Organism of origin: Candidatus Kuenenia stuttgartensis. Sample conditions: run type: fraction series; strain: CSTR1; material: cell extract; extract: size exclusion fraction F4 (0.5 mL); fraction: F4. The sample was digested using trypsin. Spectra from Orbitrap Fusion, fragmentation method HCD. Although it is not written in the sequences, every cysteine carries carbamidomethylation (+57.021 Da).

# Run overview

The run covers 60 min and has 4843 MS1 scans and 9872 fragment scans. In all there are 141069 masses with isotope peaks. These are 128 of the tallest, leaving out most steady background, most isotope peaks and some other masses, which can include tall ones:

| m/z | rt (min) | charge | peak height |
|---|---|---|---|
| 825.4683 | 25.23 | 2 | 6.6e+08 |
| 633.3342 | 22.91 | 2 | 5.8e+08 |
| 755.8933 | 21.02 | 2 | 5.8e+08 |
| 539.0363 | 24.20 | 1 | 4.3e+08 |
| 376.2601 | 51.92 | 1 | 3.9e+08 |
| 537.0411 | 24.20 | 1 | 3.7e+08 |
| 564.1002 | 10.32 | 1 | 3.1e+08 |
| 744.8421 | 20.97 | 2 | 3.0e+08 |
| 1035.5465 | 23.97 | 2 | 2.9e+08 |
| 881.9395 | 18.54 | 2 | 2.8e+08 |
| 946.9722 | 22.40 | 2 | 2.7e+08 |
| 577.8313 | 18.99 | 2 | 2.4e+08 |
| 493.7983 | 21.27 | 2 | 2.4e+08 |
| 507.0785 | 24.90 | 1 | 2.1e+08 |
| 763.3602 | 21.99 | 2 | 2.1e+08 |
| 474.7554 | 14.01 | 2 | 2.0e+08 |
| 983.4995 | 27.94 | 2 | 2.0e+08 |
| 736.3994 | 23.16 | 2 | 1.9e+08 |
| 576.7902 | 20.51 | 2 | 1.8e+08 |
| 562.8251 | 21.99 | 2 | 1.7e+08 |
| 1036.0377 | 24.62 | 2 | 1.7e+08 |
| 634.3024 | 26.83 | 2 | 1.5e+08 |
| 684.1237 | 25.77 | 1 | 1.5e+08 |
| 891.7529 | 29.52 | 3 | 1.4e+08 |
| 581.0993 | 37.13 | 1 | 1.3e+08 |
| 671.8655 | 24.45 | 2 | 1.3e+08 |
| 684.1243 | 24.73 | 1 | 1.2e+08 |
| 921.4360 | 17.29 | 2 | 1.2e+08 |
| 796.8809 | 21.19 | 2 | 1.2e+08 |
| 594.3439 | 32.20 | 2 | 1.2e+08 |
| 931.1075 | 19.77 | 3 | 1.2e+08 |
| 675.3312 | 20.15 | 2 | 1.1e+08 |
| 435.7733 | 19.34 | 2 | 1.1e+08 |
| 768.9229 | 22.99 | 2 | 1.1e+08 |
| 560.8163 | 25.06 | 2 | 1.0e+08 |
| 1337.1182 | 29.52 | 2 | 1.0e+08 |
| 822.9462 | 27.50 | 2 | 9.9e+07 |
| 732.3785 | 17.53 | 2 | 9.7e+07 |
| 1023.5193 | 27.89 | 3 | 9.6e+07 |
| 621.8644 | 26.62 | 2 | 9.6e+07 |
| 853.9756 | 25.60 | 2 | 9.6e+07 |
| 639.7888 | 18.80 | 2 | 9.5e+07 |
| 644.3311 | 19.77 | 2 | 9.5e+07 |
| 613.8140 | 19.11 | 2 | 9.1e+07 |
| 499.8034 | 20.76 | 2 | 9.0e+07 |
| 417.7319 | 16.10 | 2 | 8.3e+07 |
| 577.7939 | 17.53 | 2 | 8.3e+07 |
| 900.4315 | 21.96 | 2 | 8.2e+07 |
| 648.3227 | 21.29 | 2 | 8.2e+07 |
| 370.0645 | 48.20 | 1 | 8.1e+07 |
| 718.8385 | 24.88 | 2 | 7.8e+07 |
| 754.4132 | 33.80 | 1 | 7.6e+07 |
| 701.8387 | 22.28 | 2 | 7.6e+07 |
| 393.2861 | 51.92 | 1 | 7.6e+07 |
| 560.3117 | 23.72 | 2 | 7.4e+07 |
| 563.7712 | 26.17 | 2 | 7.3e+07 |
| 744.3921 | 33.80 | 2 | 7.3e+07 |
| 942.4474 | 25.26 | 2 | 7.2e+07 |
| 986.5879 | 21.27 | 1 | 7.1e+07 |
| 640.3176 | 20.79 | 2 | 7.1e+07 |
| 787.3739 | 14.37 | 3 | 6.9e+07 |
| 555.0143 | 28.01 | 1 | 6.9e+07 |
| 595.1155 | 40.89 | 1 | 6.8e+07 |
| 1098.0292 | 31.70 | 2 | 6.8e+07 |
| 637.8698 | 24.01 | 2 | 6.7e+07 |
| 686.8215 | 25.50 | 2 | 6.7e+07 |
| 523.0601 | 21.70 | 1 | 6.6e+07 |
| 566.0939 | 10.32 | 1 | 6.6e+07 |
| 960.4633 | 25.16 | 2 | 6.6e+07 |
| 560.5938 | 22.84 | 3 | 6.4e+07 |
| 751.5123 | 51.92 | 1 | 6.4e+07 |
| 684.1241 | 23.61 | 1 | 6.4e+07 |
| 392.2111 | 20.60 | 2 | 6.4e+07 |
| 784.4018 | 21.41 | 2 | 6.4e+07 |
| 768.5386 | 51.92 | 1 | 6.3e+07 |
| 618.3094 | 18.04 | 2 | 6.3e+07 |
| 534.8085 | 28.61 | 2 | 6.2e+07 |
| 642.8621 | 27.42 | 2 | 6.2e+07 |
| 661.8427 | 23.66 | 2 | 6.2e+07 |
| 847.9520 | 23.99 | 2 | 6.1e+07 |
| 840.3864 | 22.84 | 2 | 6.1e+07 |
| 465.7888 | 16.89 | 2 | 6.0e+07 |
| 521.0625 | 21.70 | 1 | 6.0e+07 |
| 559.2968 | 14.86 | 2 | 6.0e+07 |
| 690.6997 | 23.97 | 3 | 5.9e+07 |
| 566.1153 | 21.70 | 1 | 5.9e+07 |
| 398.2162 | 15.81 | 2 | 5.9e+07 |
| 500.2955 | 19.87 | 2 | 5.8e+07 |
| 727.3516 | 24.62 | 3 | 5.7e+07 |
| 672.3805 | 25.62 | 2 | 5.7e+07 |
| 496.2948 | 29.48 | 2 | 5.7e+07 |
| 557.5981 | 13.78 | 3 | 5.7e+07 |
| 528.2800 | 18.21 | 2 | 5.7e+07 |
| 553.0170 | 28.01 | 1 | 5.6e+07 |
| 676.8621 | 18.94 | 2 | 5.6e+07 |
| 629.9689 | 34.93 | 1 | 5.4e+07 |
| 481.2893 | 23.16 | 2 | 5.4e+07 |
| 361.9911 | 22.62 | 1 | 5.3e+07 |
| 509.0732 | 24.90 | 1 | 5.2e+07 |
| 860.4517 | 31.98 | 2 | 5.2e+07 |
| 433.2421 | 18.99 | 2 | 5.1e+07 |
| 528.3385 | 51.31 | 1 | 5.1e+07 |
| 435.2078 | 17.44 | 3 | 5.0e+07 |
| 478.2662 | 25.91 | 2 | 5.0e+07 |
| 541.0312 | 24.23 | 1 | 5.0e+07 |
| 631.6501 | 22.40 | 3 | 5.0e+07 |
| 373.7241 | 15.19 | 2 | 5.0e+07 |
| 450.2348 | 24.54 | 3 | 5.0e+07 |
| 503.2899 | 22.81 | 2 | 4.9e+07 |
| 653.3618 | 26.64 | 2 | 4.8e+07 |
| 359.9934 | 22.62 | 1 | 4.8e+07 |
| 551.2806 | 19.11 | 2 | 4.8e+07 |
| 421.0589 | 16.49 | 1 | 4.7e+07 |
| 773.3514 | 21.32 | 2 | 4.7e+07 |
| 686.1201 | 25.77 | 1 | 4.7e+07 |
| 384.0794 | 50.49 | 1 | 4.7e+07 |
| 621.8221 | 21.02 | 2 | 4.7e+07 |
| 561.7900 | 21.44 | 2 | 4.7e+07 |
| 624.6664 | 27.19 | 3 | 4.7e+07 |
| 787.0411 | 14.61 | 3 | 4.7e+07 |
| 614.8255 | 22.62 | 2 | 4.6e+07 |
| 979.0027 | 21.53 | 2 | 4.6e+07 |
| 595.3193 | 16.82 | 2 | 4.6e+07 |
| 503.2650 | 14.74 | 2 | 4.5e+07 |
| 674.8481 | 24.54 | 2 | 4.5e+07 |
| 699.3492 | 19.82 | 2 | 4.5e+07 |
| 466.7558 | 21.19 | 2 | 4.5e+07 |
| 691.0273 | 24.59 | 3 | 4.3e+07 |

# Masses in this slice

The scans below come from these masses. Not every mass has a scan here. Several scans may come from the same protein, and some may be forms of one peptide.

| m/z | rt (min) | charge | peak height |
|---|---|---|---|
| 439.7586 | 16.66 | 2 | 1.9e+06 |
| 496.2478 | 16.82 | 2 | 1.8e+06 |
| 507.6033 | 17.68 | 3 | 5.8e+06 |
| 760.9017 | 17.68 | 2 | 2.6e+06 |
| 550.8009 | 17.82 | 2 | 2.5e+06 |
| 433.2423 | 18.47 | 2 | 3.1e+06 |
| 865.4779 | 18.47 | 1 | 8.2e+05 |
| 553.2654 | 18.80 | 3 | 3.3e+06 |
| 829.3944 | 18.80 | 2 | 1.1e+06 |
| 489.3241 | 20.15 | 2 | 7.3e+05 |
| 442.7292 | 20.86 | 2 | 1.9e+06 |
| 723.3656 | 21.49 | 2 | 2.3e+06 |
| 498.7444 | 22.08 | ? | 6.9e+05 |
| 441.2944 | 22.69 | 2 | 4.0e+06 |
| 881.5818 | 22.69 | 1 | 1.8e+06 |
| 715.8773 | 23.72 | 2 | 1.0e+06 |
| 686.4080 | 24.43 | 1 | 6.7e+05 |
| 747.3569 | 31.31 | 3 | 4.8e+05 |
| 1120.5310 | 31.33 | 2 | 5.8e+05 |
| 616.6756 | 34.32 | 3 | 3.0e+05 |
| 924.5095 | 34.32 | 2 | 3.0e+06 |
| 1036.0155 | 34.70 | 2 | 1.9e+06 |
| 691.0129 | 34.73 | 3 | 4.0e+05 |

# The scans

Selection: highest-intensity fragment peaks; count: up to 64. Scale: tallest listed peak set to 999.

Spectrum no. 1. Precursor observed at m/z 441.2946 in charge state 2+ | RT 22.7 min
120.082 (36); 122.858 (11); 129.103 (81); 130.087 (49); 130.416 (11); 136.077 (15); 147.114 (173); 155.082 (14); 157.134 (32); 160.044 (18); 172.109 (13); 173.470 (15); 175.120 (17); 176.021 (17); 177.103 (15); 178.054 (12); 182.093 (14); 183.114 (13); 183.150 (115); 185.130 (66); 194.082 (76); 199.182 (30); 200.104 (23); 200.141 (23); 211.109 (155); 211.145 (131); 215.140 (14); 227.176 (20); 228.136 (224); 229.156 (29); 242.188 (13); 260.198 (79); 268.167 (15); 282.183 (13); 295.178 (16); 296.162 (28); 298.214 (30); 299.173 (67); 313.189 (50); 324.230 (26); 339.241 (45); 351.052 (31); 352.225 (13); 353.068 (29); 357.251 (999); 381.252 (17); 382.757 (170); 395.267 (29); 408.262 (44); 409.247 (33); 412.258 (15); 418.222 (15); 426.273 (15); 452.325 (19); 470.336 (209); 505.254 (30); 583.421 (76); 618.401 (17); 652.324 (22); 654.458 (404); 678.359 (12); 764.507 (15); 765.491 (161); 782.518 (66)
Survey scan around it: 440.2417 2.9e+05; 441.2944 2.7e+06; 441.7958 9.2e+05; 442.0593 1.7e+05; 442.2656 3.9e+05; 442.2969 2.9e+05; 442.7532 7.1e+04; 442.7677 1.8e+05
Matched peaks: [(147.114, "y1"), (260.198, "y2"), (357.251, "y3"), (470.336, "y4"), (583.421, "y5"), (654.458, "y6"), (782.518, "y7"), (228.136, "b2"), (299.173, "b3"), (412.258, "b4"), (129.103, "y1-H2O"), (130.087, "y1-NH3"), (242.188, "y2-H2O"), (339.241, "y3-H2O"), (452.325, "y4-H2O"), (765.491, "y7-NH3"), (211.109, "b2-NH3"), (200.141, "a2"), (157.134, "int(AI-CO)"), (172.109, "int(QA-CO)"), (183.150, "int(LP-CO)"), (185.130, "int(AI)"), (199.182, "int(IL-CO)"), (200.104, "int(QA)"), (211.145, "int(LP)"), (227.176, "int(IL)"), (298.214, "int(AIL)"), (313.189, "int(QAI)"), (324.230, "int(ILP)"), (395.267, "int(AILP)"), (426.273, "int(QAIL)")]
Peptide call: VQAILPLK [firm]

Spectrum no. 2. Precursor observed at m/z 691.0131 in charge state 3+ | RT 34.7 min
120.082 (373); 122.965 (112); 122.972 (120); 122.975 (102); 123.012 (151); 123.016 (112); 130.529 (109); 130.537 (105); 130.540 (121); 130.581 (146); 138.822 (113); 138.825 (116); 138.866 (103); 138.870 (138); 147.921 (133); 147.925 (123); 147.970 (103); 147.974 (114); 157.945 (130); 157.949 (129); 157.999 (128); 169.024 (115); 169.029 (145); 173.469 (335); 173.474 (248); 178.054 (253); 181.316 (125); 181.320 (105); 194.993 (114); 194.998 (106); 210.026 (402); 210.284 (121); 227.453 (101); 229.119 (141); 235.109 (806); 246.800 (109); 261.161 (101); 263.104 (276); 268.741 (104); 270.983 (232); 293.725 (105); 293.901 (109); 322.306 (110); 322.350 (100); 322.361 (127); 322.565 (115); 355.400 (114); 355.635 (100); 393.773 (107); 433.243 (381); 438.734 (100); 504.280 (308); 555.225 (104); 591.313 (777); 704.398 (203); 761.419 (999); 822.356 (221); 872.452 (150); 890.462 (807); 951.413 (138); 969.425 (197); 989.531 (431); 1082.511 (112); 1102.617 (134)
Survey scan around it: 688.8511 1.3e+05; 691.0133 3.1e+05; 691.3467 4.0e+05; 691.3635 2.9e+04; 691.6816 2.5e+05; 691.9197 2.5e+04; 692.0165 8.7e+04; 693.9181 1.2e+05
Matched peaks: [(433.243, "y5"), (504.280, "y6"), (591.313, "y7"), (704.398, "y8"), (761.419, "y9"), (890.462, "y10"), (989.531, "y11"), (1102.617, "y12"), (263.104, "b2"), (822.356, "b7"), (969.425, "b8"), (1082.511, "b9"), (872.452, "y10-H2O"), (951.413, "b8-H2O"), (235.109, "a2"), (229.119, "int(VE)"), (261.161, "int(LF)"), (120.082, "imm F")]
Peptide call: DFETSELFLVEGISAGGTAK [firm]

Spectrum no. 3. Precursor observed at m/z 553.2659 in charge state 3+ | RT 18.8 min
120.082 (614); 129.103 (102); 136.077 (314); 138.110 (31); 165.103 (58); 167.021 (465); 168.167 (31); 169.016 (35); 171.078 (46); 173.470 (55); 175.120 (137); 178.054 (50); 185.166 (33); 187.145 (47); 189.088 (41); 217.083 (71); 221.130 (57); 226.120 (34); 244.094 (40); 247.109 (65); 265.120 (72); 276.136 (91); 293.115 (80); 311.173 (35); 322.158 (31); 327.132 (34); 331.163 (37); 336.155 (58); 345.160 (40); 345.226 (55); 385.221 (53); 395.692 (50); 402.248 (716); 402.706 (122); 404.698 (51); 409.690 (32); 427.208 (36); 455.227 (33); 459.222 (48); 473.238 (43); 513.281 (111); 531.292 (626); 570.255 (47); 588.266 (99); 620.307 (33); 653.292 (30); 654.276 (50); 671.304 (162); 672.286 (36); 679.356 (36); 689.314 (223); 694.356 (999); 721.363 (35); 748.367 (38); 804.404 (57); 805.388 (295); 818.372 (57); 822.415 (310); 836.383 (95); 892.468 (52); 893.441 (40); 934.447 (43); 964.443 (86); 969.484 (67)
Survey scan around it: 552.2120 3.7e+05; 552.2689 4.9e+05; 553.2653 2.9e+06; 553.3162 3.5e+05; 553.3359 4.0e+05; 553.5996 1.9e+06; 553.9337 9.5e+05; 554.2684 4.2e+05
Matched peaks: [(175.120, "y1"), (345.226, "y3"), (402.248, "y4"), (531.292, "y5"), (694.356, "y6"), (822.415, "y7"), (969.484, "y8"), (721.363, "y12²⁺"), (217.083, "b2"), (459.222, "b4"), (588.266, "b5"), (689.314, "b6"), (345.160, "b6²⁺"), (836.383, "b7"), (964.443, "b8"), (385.221, "y4-NH3"), (513.281, "y5-H2O"), (804.404, "y7-H2O"), (805.388, "y7-NH3"), (402.706, "y7-H2O²⁺"), (570.255, "b5-H2O"), (671.304, "b6-H2O"), (672.286, "b6-NH3"), (336.155, "b6-H2O²⁺"), (818.372, "b7-H2O"), (409.690, "b7-H2O²⁺"), (189.088, "a2"), (244.094, "int(NE)"), (265.120, "int(YE-CO)"), (276.136, "int(FQ)"), (293.115, "int(YE)"), (473.238, "int(KNET)"), (120.082, "imm F"), (136.077, "imm Y")]
Peptide call: TDKNETFQYEGGIR [firm]

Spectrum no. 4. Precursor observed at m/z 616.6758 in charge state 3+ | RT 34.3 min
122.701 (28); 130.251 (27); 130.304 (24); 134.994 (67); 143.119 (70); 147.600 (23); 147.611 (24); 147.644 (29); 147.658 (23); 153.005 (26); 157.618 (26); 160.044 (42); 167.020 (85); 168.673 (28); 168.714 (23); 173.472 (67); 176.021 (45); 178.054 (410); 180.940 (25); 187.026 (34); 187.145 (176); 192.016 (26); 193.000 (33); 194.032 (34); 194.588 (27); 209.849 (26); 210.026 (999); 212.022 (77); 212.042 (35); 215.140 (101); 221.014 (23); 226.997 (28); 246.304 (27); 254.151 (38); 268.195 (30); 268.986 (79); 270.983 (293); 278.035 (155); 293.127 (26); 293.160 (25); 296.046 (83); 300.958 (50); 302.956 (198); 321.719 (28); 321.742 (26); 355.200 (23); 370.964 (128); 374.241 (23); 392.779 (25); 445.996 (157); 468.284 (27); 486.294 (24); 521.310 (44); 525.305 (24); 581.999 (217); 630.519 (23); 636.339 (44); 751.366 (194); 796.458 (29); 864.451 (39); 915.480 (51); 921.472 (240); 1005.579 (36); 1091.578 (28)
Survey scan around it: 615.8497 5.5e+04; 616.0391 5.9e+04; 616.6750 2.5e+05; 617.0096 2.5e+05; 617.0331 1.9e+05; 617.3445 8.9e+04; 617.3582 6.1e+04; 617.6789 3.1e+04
Matched peaks: [(374.241, "y3"), (521.310, "y4"), (636.339, "y5"), (751.366, "y6"), (864.451, "y7"), (921.472, "y8"), (1091.578, "y10"), (215.140, "b2"), (486.294, "b5"), (468.284, "b5-H2O"), (796.458, "b9-H2O"), (187.145, "a2")]
Peptide call: TLISALGTGIGIDDFNLK [firm]

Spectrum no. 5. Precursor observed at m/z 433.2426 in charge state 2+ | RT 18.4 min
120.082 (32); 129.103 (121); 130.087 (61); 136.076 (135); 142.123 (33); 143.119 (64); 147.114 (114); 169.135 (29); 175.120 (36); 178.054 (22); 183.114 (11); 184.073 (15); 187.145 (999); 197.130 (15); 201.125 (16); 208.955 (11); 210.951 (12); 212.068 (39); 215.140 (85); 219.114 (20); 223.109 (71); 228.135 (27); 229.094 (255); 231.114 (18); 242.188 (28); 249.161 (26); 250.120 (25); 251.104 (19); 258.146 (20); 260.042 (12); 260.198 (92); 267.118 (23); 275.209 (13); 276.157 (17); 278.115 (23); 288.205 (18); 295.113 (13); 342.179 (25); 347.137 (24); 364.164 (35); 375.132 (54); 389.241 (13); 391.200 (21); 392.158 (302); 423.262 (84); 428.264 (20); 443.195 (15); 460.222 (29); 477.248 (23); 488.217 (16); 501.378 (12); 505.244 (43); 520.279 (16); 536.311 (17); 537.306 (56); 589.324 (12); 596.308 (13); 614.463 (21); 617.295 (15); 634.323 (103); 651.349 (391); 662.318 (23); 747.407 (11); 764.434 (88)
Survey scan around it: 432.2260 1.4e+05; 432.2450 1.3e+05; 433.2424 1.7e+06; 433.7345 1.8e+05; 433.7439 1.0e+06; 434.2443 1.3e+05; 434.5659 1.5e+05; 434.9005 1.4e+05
Matched peaks: [(147.114, "y1"), (260.198, "y2"), (423.262, "y3"), (537.306, "y4"), (651.349, "y5"), (764.434, "y6"), (215.140, "b2"), (129.103, "y1-H2O"), (130.087, "y1-NH3"), (242.188, "y2-H2O"), (520.279, "y4-NH3"), (634.323, "y5-NH3"), (747.407, "y6-NH3"), (197.130, "b2-H2O"), (187.145, "a2"), (228.135, "int(LN)"), (229.094, "int(NN)"), (250.120, "int(NY-CO)"), (278.115, "int(NY)"), (342.179, "int(LNN)"), (391.200, "int(NYL)"), (392.158, "int(NNY)"), (505.244, "int(LNNY)"), (136.076, "imm Y")]
Peptide call: TLNNYLK [firm]

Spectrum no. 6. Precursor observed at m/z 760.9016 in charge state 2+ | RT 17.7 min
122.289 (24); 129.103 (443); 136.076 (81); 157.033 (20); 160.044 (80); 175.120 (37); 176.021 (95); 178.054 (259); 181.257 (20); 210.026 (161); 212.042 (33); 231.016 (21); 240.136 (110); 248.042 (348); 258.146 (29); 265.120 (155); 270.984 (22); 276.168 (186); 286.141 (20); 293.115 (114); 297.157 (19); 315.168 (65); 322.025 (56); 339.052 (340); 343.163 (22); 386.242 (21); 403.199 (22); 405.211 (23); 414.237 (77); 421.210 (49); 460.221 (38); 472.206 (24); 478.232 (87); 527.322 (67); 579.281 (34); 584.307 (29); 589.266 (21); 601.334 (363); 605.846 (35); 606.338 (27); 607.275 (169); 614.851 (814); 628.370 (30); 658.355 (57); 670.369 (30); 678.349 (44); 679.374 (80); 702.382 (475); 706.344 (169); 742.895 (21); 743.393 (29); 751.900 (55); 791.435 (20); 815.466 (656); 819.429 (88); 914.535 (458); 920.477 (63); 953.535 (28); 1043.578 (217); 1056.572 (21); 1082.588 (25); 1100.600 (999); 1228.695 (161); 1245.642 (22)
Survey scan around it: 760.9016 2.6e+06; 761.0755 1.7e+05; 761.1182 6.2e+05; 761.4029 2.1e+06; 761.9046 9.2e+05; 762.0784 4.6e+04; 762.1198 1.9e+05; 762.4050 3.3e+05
Matched peaks: [(175.120, "y1"), (276.168, "y2"), (405.211, "y3"), (601.334, "y5"), (702.382, "y6"), (815.466, "y7"), (914.535, "y8"), (1043.578, "y9"), (1100.600, "y10"), (1228.695, "y11"), (614.851, "y11²⁺"), (679.374, "y12²⁺"), (293.115, "b2"), (421.210, "b3"), (478.232, "b4"), (607.275, "b5"), (706.344, "b6"), (819.429, "b7"), (920.477, "b8"), (1245.642, "b11"), (584.307, "y5-NH3"), (1082.588, "y10-H2O"), (605.846, "y11-H2O²⁺"), (606.338, "y11-NH3²⁺"), (670.369, "y12-H2O²⁺"), (403.199, "b3-H2O"), (460.221, "b4-H2O"), (589.266, "b5-H2O"), (265.120, "a2"), (579.281, "a5"), (678.349, "a6"), (791.435, "a7"), (751.900, "prec-H2O²⁺"), (240.136, "int(EK-H2O)"), (258.146, "int(EK)"), (286.141, "int(GEV)"), (297.157, "int(EKG-H2O)"), (315.168, "int(EKG)"), (414.237, "int(KGEV)"), (136.076, "imm Y")]
Peptide call: YEKGEVITPVETR [firm]

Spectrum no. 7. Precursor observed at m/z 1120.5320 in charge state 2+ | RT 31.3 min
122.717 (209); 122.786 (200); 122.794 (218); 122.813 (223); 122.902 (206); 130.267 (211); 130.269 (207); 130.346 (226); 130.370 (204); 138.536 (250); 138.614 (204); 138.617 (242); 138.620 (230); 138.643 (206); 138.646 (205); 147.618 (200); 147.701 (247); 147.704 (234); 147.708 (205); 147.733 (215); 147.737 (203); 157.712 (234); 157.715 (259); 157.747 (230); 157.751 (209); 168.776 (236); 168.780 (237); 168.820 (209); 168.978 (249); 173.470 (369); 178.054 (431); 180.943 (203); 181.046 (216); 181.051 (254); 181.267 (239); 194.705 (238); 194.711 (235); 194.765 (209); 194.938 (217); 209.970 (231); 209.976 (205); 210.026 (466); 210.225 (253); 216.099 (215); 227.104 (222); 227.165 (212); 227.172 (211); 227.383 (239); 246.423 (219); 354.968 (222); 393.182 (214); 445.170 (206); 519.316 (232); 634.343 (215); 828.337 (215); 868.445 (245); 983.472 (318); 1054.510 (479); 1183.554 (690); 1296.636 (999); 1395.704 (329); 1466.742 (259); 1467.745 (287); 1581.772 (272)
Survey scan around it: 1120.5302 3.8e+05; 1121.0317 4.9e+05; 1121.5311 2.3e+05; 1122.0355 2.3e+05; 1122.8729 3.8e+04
Matched peaks: [(519.316, "y5"), (634.343, "y6"), (868.445, "y8"), (983.472, "y9"), (1054.510, "y10"), (1183.554, "y11"), (1296.636, "y12"), (1395.704, "y13"), (1466.742, "y14"), (1581.772, "y15"), (216.099, "b2"), (445.170, "b4"), (828.337, "b8-NH3"), (1467.745, "y14 isotope")]
Peptide call: TNNDTLDAVLEADAYDATSIK [firm]

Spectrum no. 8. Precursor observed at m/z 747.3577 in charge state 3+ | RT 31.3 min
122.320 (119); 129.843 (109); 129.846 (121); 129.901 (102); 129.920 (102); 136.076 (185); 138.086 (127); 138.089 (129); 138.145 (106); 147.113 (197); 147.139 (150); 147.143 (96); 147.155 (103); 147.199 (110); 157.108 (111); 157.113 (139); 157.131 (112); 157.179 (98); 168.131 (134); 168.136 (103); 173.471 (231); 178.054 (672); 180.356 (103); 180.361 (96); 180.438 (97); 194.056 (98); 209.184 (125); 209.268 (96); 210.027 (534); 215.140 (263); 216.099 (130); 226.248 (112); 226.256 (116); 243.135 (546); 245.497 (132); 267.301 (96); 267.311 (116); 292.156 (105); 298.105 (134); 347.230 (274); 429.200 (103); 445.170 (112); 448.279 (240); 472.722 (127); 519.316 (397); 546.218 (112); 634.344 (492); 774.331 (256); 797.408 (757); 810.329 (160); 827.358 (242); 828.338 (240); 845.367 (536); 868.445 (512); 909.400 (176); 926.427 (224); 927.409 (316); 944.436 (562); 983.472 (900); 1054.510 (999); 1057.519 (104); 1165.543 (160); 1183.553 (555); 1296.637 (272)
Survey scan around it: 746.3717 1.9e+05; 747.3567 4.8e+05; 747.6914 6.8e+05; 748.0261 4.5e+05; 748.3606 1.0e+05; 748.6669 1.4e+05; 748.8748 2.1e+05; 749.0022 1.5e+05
The same neutral mass as scan 7, in a different charge state and at about the same time. Shared peaks include scan 7's b4, y5, y6, y8, y9, y10, y11 and y12.
Matched peaks: [(147.113, "y1"), (347.230, "y3"), (448.279, "y4"), (519.316, "y5"), (634.344, "y6"), (797.408, "y7"), (868.445, "y8"), (983.472, "y9"), (1054.510, "y10"), (1183.553, "y11"), (1296.637, "y12"), (216.099, "b2"), (445.170, "b4"), (546.218, "b5"), (774.331, "b7"), (845.367, "b8"), (944.436, "b9"), (1057.519, "b10"), (1165.543, "y11-H2O"), (827.358, "b8-H2O"), (828.338, "b8-NH3"), (926.427, "b9-H2O"), (927.409, "b9-NH3"), (215.140, "int(TL)"), (243.135, "int(LE)"), (429.200, "int(LEAD)"), (136.076, "imm Y")]
Peptide call: TNNDTLDAVLEADAYDATSIK [firm]

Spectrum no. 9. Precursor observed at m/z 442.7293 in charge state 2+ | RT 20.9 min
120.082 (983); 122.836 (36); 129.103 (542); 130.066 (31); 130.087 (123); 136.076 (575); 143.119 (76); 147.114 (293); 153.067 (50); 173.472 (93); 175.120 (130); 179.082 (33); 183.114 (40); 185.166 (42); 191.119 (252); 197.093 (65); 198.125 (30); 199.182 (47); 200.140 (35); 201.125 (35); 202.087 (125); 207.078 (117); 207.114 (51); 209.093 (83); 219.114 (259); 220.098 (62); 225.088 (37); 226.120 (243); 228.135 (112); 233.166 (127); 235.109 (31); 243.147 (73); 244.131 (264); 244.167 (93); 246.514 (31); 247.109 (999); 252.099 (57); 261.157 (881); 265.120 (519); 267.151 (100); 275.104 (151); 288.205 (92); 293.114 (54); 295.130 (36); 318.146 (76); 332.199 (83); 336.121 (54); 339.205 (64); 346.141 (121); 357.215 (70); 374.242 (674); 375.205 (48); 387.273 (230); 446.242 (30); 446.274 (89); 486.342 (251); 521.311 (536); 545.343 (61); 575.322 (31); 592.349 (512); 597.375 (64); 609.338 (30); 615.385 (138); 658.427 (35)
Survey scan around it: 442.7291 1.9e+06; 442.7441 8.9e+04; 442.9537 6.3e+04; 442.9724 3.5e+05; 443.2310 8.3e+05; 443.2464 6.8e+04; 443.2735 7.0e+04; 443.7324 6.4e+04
Matched peaks: [(147.114, "y1"), (261.157, "y2"), (374.242, "y3"), (521.311, "y4"), (592.349, "y5"), (293.114, "b2"), (129.103, "y1-H2O"), (130.087, "y1-NH3"), (243.147, "y2-H2O"), (244.131, "y2-NH3"), (357.215, "y3-NH3"), (575.322, "y5-NH3"), (275.104, "b2-H2O"), (346.141, "b3-H2O"), (265.120, "a2"), (191.119, "int(AF-CO)"), (200.140, "int(LN-CO)"), (207.114, "int(YA-CO)"), (219.114, "int(AF)"), (228.135, "int(LN)"), (235.109, "int(YA)"), (332.199, "int(AFL)"), (375.205, "int(FLN)"), (446.242, "int(AFLN)"), (120.082, "imm F"), (136.076, "imm Y")]
Peptide call: EYAFLNK [firm]

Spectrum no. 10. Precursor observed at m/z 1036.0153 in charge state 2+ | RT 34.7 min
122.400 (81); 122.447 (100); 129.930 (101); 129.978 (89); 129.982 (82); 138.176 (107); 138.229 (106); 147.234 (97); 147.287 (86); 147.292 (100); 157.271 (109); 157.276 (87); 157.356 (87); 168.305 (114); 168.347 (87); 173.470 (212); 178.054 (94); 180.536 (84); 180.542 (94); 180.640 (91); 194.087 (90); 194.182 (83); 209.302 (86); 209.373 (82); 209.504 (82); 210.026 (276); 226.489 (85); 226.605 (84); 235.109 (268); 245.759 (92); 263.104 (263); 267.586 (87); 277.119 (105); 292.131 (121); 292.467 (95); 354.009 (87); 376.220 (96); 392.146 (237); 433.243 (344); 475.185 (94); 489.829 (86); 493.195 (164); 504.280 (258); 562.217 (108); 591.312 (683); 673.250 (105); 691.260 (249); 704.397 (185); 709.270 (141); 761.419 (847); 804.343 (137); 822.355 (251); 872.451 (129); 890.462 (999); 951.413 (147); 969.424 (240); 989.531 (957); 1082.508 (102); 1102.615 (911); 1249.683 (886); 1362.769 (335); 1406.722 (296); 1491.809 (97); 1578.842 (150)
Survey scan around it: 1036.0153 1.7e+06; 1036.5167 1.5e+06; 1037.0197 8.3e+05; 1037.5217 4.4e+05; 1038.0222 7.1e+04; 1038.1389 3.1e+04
The same neutral mass as scan 2, in a different charge state and at about the same time. The peaks in common include scan 2's y5, y6, y7, y8, y9, y10, y11 and y12.
Matched peaks: [(376.220, "y4"), (433.243, "y5"), (504.280, "y6"), (591.312, "y7"), (704.397, "y8"), (761.419, "y9"), (890.462, "y10"), (989.531, "y11"), (1102.615, "y12"), (1249.683, "y13"), (1362.769, "y14"), (1491.809, "y15"), (1578.842, "y16"), (263.104, "b2"), (392.146, "b3"), (493.195, "b4"), (709.270, "b6"), (822.355, "b7"), (969.424, "b8"), (1082.508, "b9"), (872.451, "y10-H2O"), (475.185, "b4-H2O"), (562.217, "b5-H2O"), (691.260, "b6-H2O"), (804.343, "b7-H2O"), (951.413, "b8-H2O"), (235.109, "a2"), (277.119, "int(FE)")]
Peptide call: DFETSELFLVEGISAGGTAK [firm]

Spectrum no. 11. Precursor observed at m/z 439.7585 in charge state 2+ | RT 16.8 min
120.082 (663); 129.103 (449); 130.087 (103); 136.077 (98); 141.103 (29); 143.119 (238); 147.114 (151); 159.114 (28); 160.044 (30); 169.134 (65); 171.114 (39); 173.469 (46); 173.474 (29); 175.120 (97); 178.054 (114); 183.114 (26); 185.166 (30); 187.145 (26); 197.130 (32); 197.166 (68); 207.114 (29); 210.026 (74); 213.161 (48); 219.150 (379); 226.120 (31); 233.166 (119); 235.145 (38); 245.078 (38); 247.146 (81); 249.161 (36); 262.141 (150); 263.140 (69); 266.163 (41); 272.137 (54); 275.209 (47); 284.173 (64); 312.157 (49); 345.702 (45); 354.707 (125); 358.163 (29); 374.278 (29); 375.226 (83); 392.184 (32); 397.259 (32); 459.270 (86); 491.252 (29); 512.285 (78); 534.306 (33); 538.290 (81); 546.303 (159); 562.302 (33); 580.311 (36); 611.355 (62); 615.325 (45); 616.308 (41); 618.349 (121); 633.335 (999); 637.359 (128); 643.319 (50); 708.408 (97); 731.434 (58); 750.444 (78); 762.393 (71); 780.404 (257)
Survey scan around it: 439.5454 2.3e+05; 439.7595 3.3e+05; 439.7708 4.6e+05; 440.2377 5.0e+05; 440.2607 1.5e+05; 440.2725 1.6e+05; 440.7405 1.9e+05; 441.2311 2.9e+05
Matched peaks: [(147.114, "y1"), (284.173, "y2"), (397.259, "y3"), (512.285, "y4"), (611.355, "y5"), (708.408, "y6"), (354.707, "y6²⁺"), (171.114, "b2"), (129.103, "y1-H2O"), (130.087, "y1-NH3"), (266.163, "y2-H2O"), (345.702, "y6-H2O²⁺"), (143.119, "a2")]
Peptide call: GIPVDIHK [firm]

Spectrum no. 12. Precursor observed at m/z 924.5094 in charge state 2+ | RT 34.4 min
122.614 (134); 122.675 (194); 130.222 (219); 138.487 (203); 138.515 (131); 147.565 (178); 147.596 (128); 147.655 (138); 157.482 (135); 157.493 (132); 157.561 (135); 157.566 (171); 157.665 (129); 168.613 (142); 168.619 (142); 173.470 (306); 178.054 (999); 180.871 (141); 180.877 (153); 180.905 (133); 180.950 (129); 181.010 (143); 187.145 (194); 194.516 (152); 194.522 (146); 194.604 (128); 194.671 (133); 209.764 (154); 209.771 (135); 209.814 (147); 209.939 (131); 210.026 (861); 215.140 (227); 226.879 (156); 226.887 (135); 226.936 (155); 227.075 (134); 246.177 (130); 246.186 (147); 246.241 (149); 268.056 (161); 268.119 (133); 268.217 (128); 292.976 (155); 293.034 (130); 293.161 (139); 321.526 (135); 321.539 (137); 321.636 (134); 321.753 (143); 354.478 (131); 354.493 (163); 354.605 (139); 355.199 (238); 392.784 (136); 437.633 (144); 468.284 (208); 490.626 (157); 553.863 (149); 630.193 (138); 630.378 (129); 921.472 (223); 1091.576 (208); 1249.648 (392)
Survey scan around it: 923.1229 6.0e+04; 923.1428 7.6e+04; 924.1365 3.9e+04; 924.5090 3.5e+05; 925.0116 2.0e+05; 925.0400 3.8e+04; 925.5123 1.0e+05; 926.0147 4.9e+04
The same neutral mass as scan 4, at another charge and at about the same time. Shared peaks include scan 4's b2, y8 and y10.
Matched peaks: [(921.472, "y8"), (1091.576, "y10"), (1249.648, "y12"), (215.140, "b2"), (468.284, "b5-H2O"), (187.145, "a2")]
Peptide call: TLISALGTGIGIDDFNLK [tentative]

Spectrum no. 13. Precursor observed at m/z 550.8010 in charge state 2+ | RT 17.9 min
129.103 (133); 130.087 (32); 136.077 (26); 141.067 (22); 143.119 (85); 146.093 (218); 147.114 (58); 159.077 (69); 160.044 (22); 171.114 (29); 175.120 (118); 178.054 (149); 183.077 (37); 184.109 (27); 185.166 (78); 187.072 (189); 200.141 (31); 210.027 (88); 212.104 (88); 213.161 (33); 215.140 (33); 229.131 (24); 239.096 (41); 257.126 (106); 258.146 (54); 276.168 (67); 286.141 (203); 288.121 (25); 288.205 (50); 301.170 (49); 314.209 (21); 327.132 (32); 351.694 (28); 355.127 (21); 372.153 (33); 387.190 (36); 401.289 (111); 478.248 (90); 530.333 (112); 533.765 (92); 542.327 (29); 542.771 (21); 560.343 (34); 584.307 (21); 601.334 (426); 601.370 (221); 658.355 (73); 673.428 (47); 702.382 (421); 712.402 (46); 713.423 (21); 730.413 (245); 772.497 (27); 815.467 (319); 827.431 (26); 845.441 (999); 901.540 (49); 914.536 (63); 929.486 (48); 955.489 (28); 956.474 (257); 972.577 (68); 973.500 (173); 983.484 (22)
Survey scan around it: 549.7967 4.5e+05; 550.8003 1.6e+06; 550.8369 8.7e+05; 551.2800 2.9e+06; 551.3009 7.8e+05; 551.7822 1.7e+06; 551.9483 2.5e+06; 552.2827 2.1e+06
Against scan 6, the neutral mass is about 420.20 Da lighter. Shared peaks include that scan's y1, y2, y5, y6, y7 and y8. Moved by the same mass: scan 6's b5 to 187.072 (b2 here), b6 to 286.141 (b3 here).
Matched peaks: [(175.120, "y1"), (276.168, "y2"), (601.334, "y5"), (301.170, "y5²⁺"), (702.382, "y6"), (351.694, "y6²⁺"), (815.467, "y7"), (914.536, "y8"), (187.072, "b2"), (286.141, "b3"), (584.307, "y5-NH3"), (159.077, "a2"), (258.146, "a3"), (314.209, "int(VIT)")]
Peptide call: GEVITPVETR [firm]
Probably co-isolated: KAEVIATLQK, charge 2, m/z 550.84; its peaks: y1 147.114, b2 200.141, y5 560.343, y6 673.428, b7 713.423, y7 772.497, y8 901.540, y9 972.577

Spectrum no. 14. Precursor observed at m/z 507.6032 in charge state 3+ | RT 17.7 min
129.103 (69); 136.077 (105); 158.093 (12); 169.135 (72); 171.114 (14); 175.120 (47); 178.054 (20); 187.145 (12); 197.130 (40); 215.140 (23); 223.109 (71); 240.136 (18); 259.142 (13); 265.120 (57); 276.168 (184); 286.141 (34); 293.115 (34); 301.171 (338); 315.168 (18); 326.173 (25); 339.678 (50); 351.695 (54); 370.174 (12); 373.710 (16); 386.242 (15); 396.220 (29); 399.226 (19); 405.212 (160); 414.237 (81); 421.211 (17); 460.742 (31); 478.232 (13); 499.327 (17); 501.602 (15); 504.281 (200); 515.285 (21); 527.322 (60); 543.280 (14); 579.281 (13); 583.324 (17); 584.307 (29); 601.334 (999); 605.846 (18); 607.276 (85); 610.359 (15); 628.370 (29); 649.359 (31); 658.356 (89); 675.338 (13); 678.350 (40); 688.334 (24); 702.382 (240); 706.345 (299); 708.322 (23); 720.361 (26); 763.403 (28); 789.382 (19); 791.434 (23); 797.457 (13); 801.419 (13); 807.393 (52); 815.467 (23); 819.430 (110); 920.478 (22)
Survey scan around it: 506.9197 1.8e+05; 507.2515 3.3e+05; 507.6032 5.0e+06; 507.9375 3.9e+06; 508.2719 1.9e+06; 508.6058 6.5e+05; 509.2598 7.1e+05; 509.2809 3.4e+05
The same neutral mass as scan 6, at another charge and at about the same time. Recurring here: scan 6's b7, b8, y1, y2, y3, y5, y6 and y7.
Matched peaks: [(175.120, "y1"), (276.168, "y2"), (405.212, "y3"), (504.281, "y4"), (601.334, "y5"), (301.171, "y5²⁺"), (702.382, "y6"), (351.695, "y6²⁺"), (815.467, "y7"), (293.115, "b2"), (421.211, "b3"), (478.232, "b4"), (607.276, "b5"), (706.345, "b6"), (819.430, "b7"), (920.478, "b8"), (460.742, "b8²⁺"), (158.093, "y1-NH3"), (259.142, "y2-NH3"), (583.324, "y5-H2O"), (584.307, "y5-NH3"), (797.457, "y7-H2O"), (605.846, "y11-H2O²⁺"), (688.334, "b6-H2O"), (801.419, "b7-H2O"), (265.120, "a2"), (579.281, "a5"), (678.350, "a6"), (791.434, "a7"), (501.602, "prec-H2O³⁺"), (169.135, "int(PV-CO)"), (187.145, "int(IT-CO)"), (197.130, "int(PV)"), (215.140, "int(IT)"), (286.141, "int(GEV)"), (315.168, "int(EKG)"), (326.173, "int(PVE)"), (399.226, "int(GEVI)"), (414.237, "int(KGEV)"), (136.077, "imm Y")]
Peptide call: YEKGEVITPVETR [firm]

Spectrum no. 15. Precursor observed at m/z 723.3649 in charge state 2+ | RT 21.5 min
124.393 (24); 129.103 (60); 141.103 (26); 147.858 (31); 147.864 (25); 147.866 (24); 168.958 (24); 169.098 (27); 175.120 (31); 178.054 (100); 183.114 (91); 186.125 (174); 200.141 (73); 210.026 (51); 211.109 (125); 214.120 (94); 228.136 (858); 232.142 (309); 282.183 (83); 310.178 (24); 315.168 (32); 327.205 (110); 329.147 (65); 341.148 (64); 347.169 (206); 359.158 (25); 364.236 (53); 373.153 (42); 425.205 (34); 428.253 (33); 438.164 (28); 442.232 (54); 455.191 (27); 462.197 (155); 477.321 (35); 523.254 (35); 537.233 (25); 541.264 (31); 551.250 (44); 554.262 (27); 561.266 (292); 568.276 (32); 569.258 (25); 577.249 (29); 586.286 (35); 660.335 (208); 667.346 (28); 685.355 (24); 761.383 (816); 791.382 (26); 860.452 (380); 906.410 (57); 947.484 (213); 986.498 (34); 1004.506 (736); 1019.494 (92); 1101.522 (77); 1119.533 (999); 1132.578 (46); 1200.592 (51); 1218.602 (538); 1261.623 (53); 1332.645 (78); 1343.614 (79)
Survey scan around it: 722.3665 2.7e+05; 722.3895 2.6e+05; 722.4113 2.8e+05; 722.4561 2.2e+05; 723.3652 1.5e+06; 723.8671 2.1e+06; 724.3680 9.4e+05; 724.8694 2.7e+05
Matched peaks: [(175.120, "y1"), (232.142, "y2"), (347.169, "y3"), (462.197, "y4"), (561.266, "y5"), (660.335, "y6"), (761.383, "y7"), (860.452, "y8"), (947.484, "y9"), (1004.506, "y10"), (1119.533, "y11"), (1218.602, "y12"), (1332.645, "y13"), (228.136, "b2"), (327.205, "b3"), (442.232, "b4"), (586.286, "b6"), (685.355, "b7"), (986.498, "y10-H2O"), (1101.522, "y11-H2O"), (1200.592, "y12-H2O"), (211.109, "b2-NH3"), (310.178, "b3-NH3"), (425.205, "b4-NH3"), (568.276, "b6-H2O"), (569.258, "b6-NH3"), (667.346, "b7-H2O"), (200.141, "a2"), (214.120, "int(NV)"), (329.147, "int(NVD)"), (359.158, "int(VDGS)")]
Peptide call: INVDGSVTVVDDGR [firm]
Probably co-isolated: GKEILDTIADDEK, charge 2, m/z 723.87; its peaks: b2 186.125, b3 315.168, b4 428.253, y5 577.249, y7 791.382, y8 906.410, y9 1019.494, y10 1132.578, y11 1261.623

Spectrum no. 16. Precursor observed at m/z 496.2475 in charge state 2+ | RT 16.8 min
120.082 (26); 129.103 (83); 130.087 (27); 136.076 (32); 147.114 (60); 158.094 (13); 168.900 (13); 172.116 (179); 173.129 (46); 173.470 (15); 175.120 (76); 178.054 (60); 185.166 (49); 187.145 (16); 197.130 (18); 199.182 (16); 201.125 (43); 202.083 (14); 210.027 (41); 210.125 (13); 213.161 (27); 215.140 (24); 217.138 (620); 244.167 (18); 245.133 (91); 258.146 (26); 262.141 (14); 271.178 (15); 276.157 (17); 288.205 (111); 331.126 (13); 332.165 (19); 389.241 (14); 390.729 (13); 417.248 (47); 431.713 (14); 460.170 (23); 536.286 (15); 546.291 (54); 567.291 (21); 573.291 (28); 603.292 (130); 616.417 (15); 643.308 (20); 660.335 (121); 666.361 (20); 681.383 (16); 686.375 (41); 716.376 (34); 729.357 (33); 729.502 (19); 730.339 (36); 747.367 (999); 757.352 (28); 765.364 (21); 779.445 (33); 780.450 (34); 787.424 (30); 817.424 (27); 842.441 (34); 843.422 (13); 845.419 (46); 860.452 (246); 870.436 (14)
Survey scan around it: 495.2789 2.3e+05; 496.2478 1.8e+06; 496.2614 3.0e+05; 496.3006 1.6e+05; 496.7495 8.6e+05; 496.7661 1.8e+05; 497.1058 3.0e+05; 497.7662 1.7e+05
Matched peaks: [(175.120, "y1"), (288.205, "y2"), (417.248, "y3"), (546.291, "y4"), (660.335, "y5"), (747.367, "y6"), (860.452, "y7"), (245.133, "b2"), (332.165, "b3"), (158.094, "y1-NH3"), (271.178, "y2-NH3"), (643.308, "y5-NH3"), (729.357, "y6-H2O"), (730.339, "y6-NH3"), (842.441, "y7-H2O"), (843.422, "y7-NH3"), (217.138, "a2"), (173.129, "int(LS-CO)"), (201.125, "int(LS)"), (202.083, "int(SN)"), (331.126, "int(SNE)"), (460.170, "int(SNEE)")]
Peptide call: MLSNEEIR [firm]

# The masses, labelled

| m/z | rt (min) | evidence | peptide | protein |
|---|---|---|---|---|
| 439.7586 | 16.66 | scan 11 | GIPVDIHK | DNA gyrase subunit B (A0A2C9CG64) |
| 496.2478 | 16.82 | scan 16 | MLSNEEIR | DNA gyrase subunit B (A0A2C9CG64) |
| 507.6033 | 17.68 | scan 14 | YEKGEVITPVETR | DNA gyrase subunit B (A0A2C9CG64) |
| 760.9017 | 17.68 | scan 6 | YEKGEVITPVETR | DNA gyrase subunit B (A0A2C9CG64) |
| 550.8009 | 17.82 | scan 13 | GEVITPVETR | DNA gyrase subunit B (A0A2C9CG64) |
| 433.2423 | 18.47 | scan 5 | TLNNYLK | DNA gyrase subunit B (A0A2C9CG64) |
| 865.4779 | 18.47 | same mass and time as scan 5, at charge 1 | TLNNYLK | DNA gyrase subunit B (A0A2C9CG64) |
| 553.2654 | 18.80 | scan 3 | TDKNETFQYEGGIR | DNA gyrase subunit B (A0A2C9CG64) |
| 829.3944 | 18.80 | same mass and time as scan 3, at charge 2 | TDKNETFQYEGGIR | DNA gyrase subunit B (A0A2C9CG64) |
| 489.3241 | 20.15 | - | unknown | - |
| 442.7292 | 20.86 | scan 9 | EYAFLNK | DNA gyrase subunit B (A0A2C9CG64) |
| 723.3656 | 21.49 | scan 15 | INVDGSVTVVDDGR | DNA gyrase subunit B (A0A2C9CG64) |
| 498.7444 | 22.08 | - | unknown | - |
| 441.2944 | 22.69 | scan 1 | VQAILPLK | DNA gyrase subunit B (A0A2C9CG64) |
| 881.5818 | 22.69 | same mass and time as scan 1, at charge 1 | VQAILPLK | DNA gyrase subunit B (A0A2C9CG64) |
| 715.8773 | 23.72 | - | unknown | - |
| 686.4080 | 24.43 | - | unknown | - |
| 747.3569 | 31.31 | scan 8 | TNNDTLDAVLEADAYDATSIK | DNA gyrase subunit B (A0A2C9CG64) |
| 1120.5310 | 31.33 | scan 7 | TNNDTLDAVLEADAYDATSIK | DNA gyrase subunit B (A0A2C9CG64) |
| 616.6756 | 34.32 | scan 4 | TLISALGTGIGIDDFNLK | DNA gyrase subunit B (A0A2C9CG64) |
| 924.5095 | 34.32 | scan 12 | TLISALGTGIGIDDFNLK (uncertain) | DNA gyrase subunit B (A0A2C9CG64), if the peptide is right |
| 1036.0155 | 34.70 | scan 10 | DFETSELFLVEGISAGGTAK | DNA gyrase subunit B (A0A2C9CG64) |
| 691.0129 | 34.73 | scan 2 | DFETSELFLVEGISAGGTAK | DNA gyrase subunit B (A0A2C9CG64) |

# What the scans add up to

- Scans 1, 2, 3, 4, 5, 6, 7, 8, 9, 10, 11, 13, 14, 15 and 16: 12 peptides of DNA gyrase subunit B (gyrB_2, A0A2C9CG64, Kuenenia stuttgartiensis). These scans cover residues 2-22, 73-94, 155-167, 202-208, 219-232, 301-307, 422-441, 448-455 and 469-494 of its 820 residues. Scan 12 may belong here too.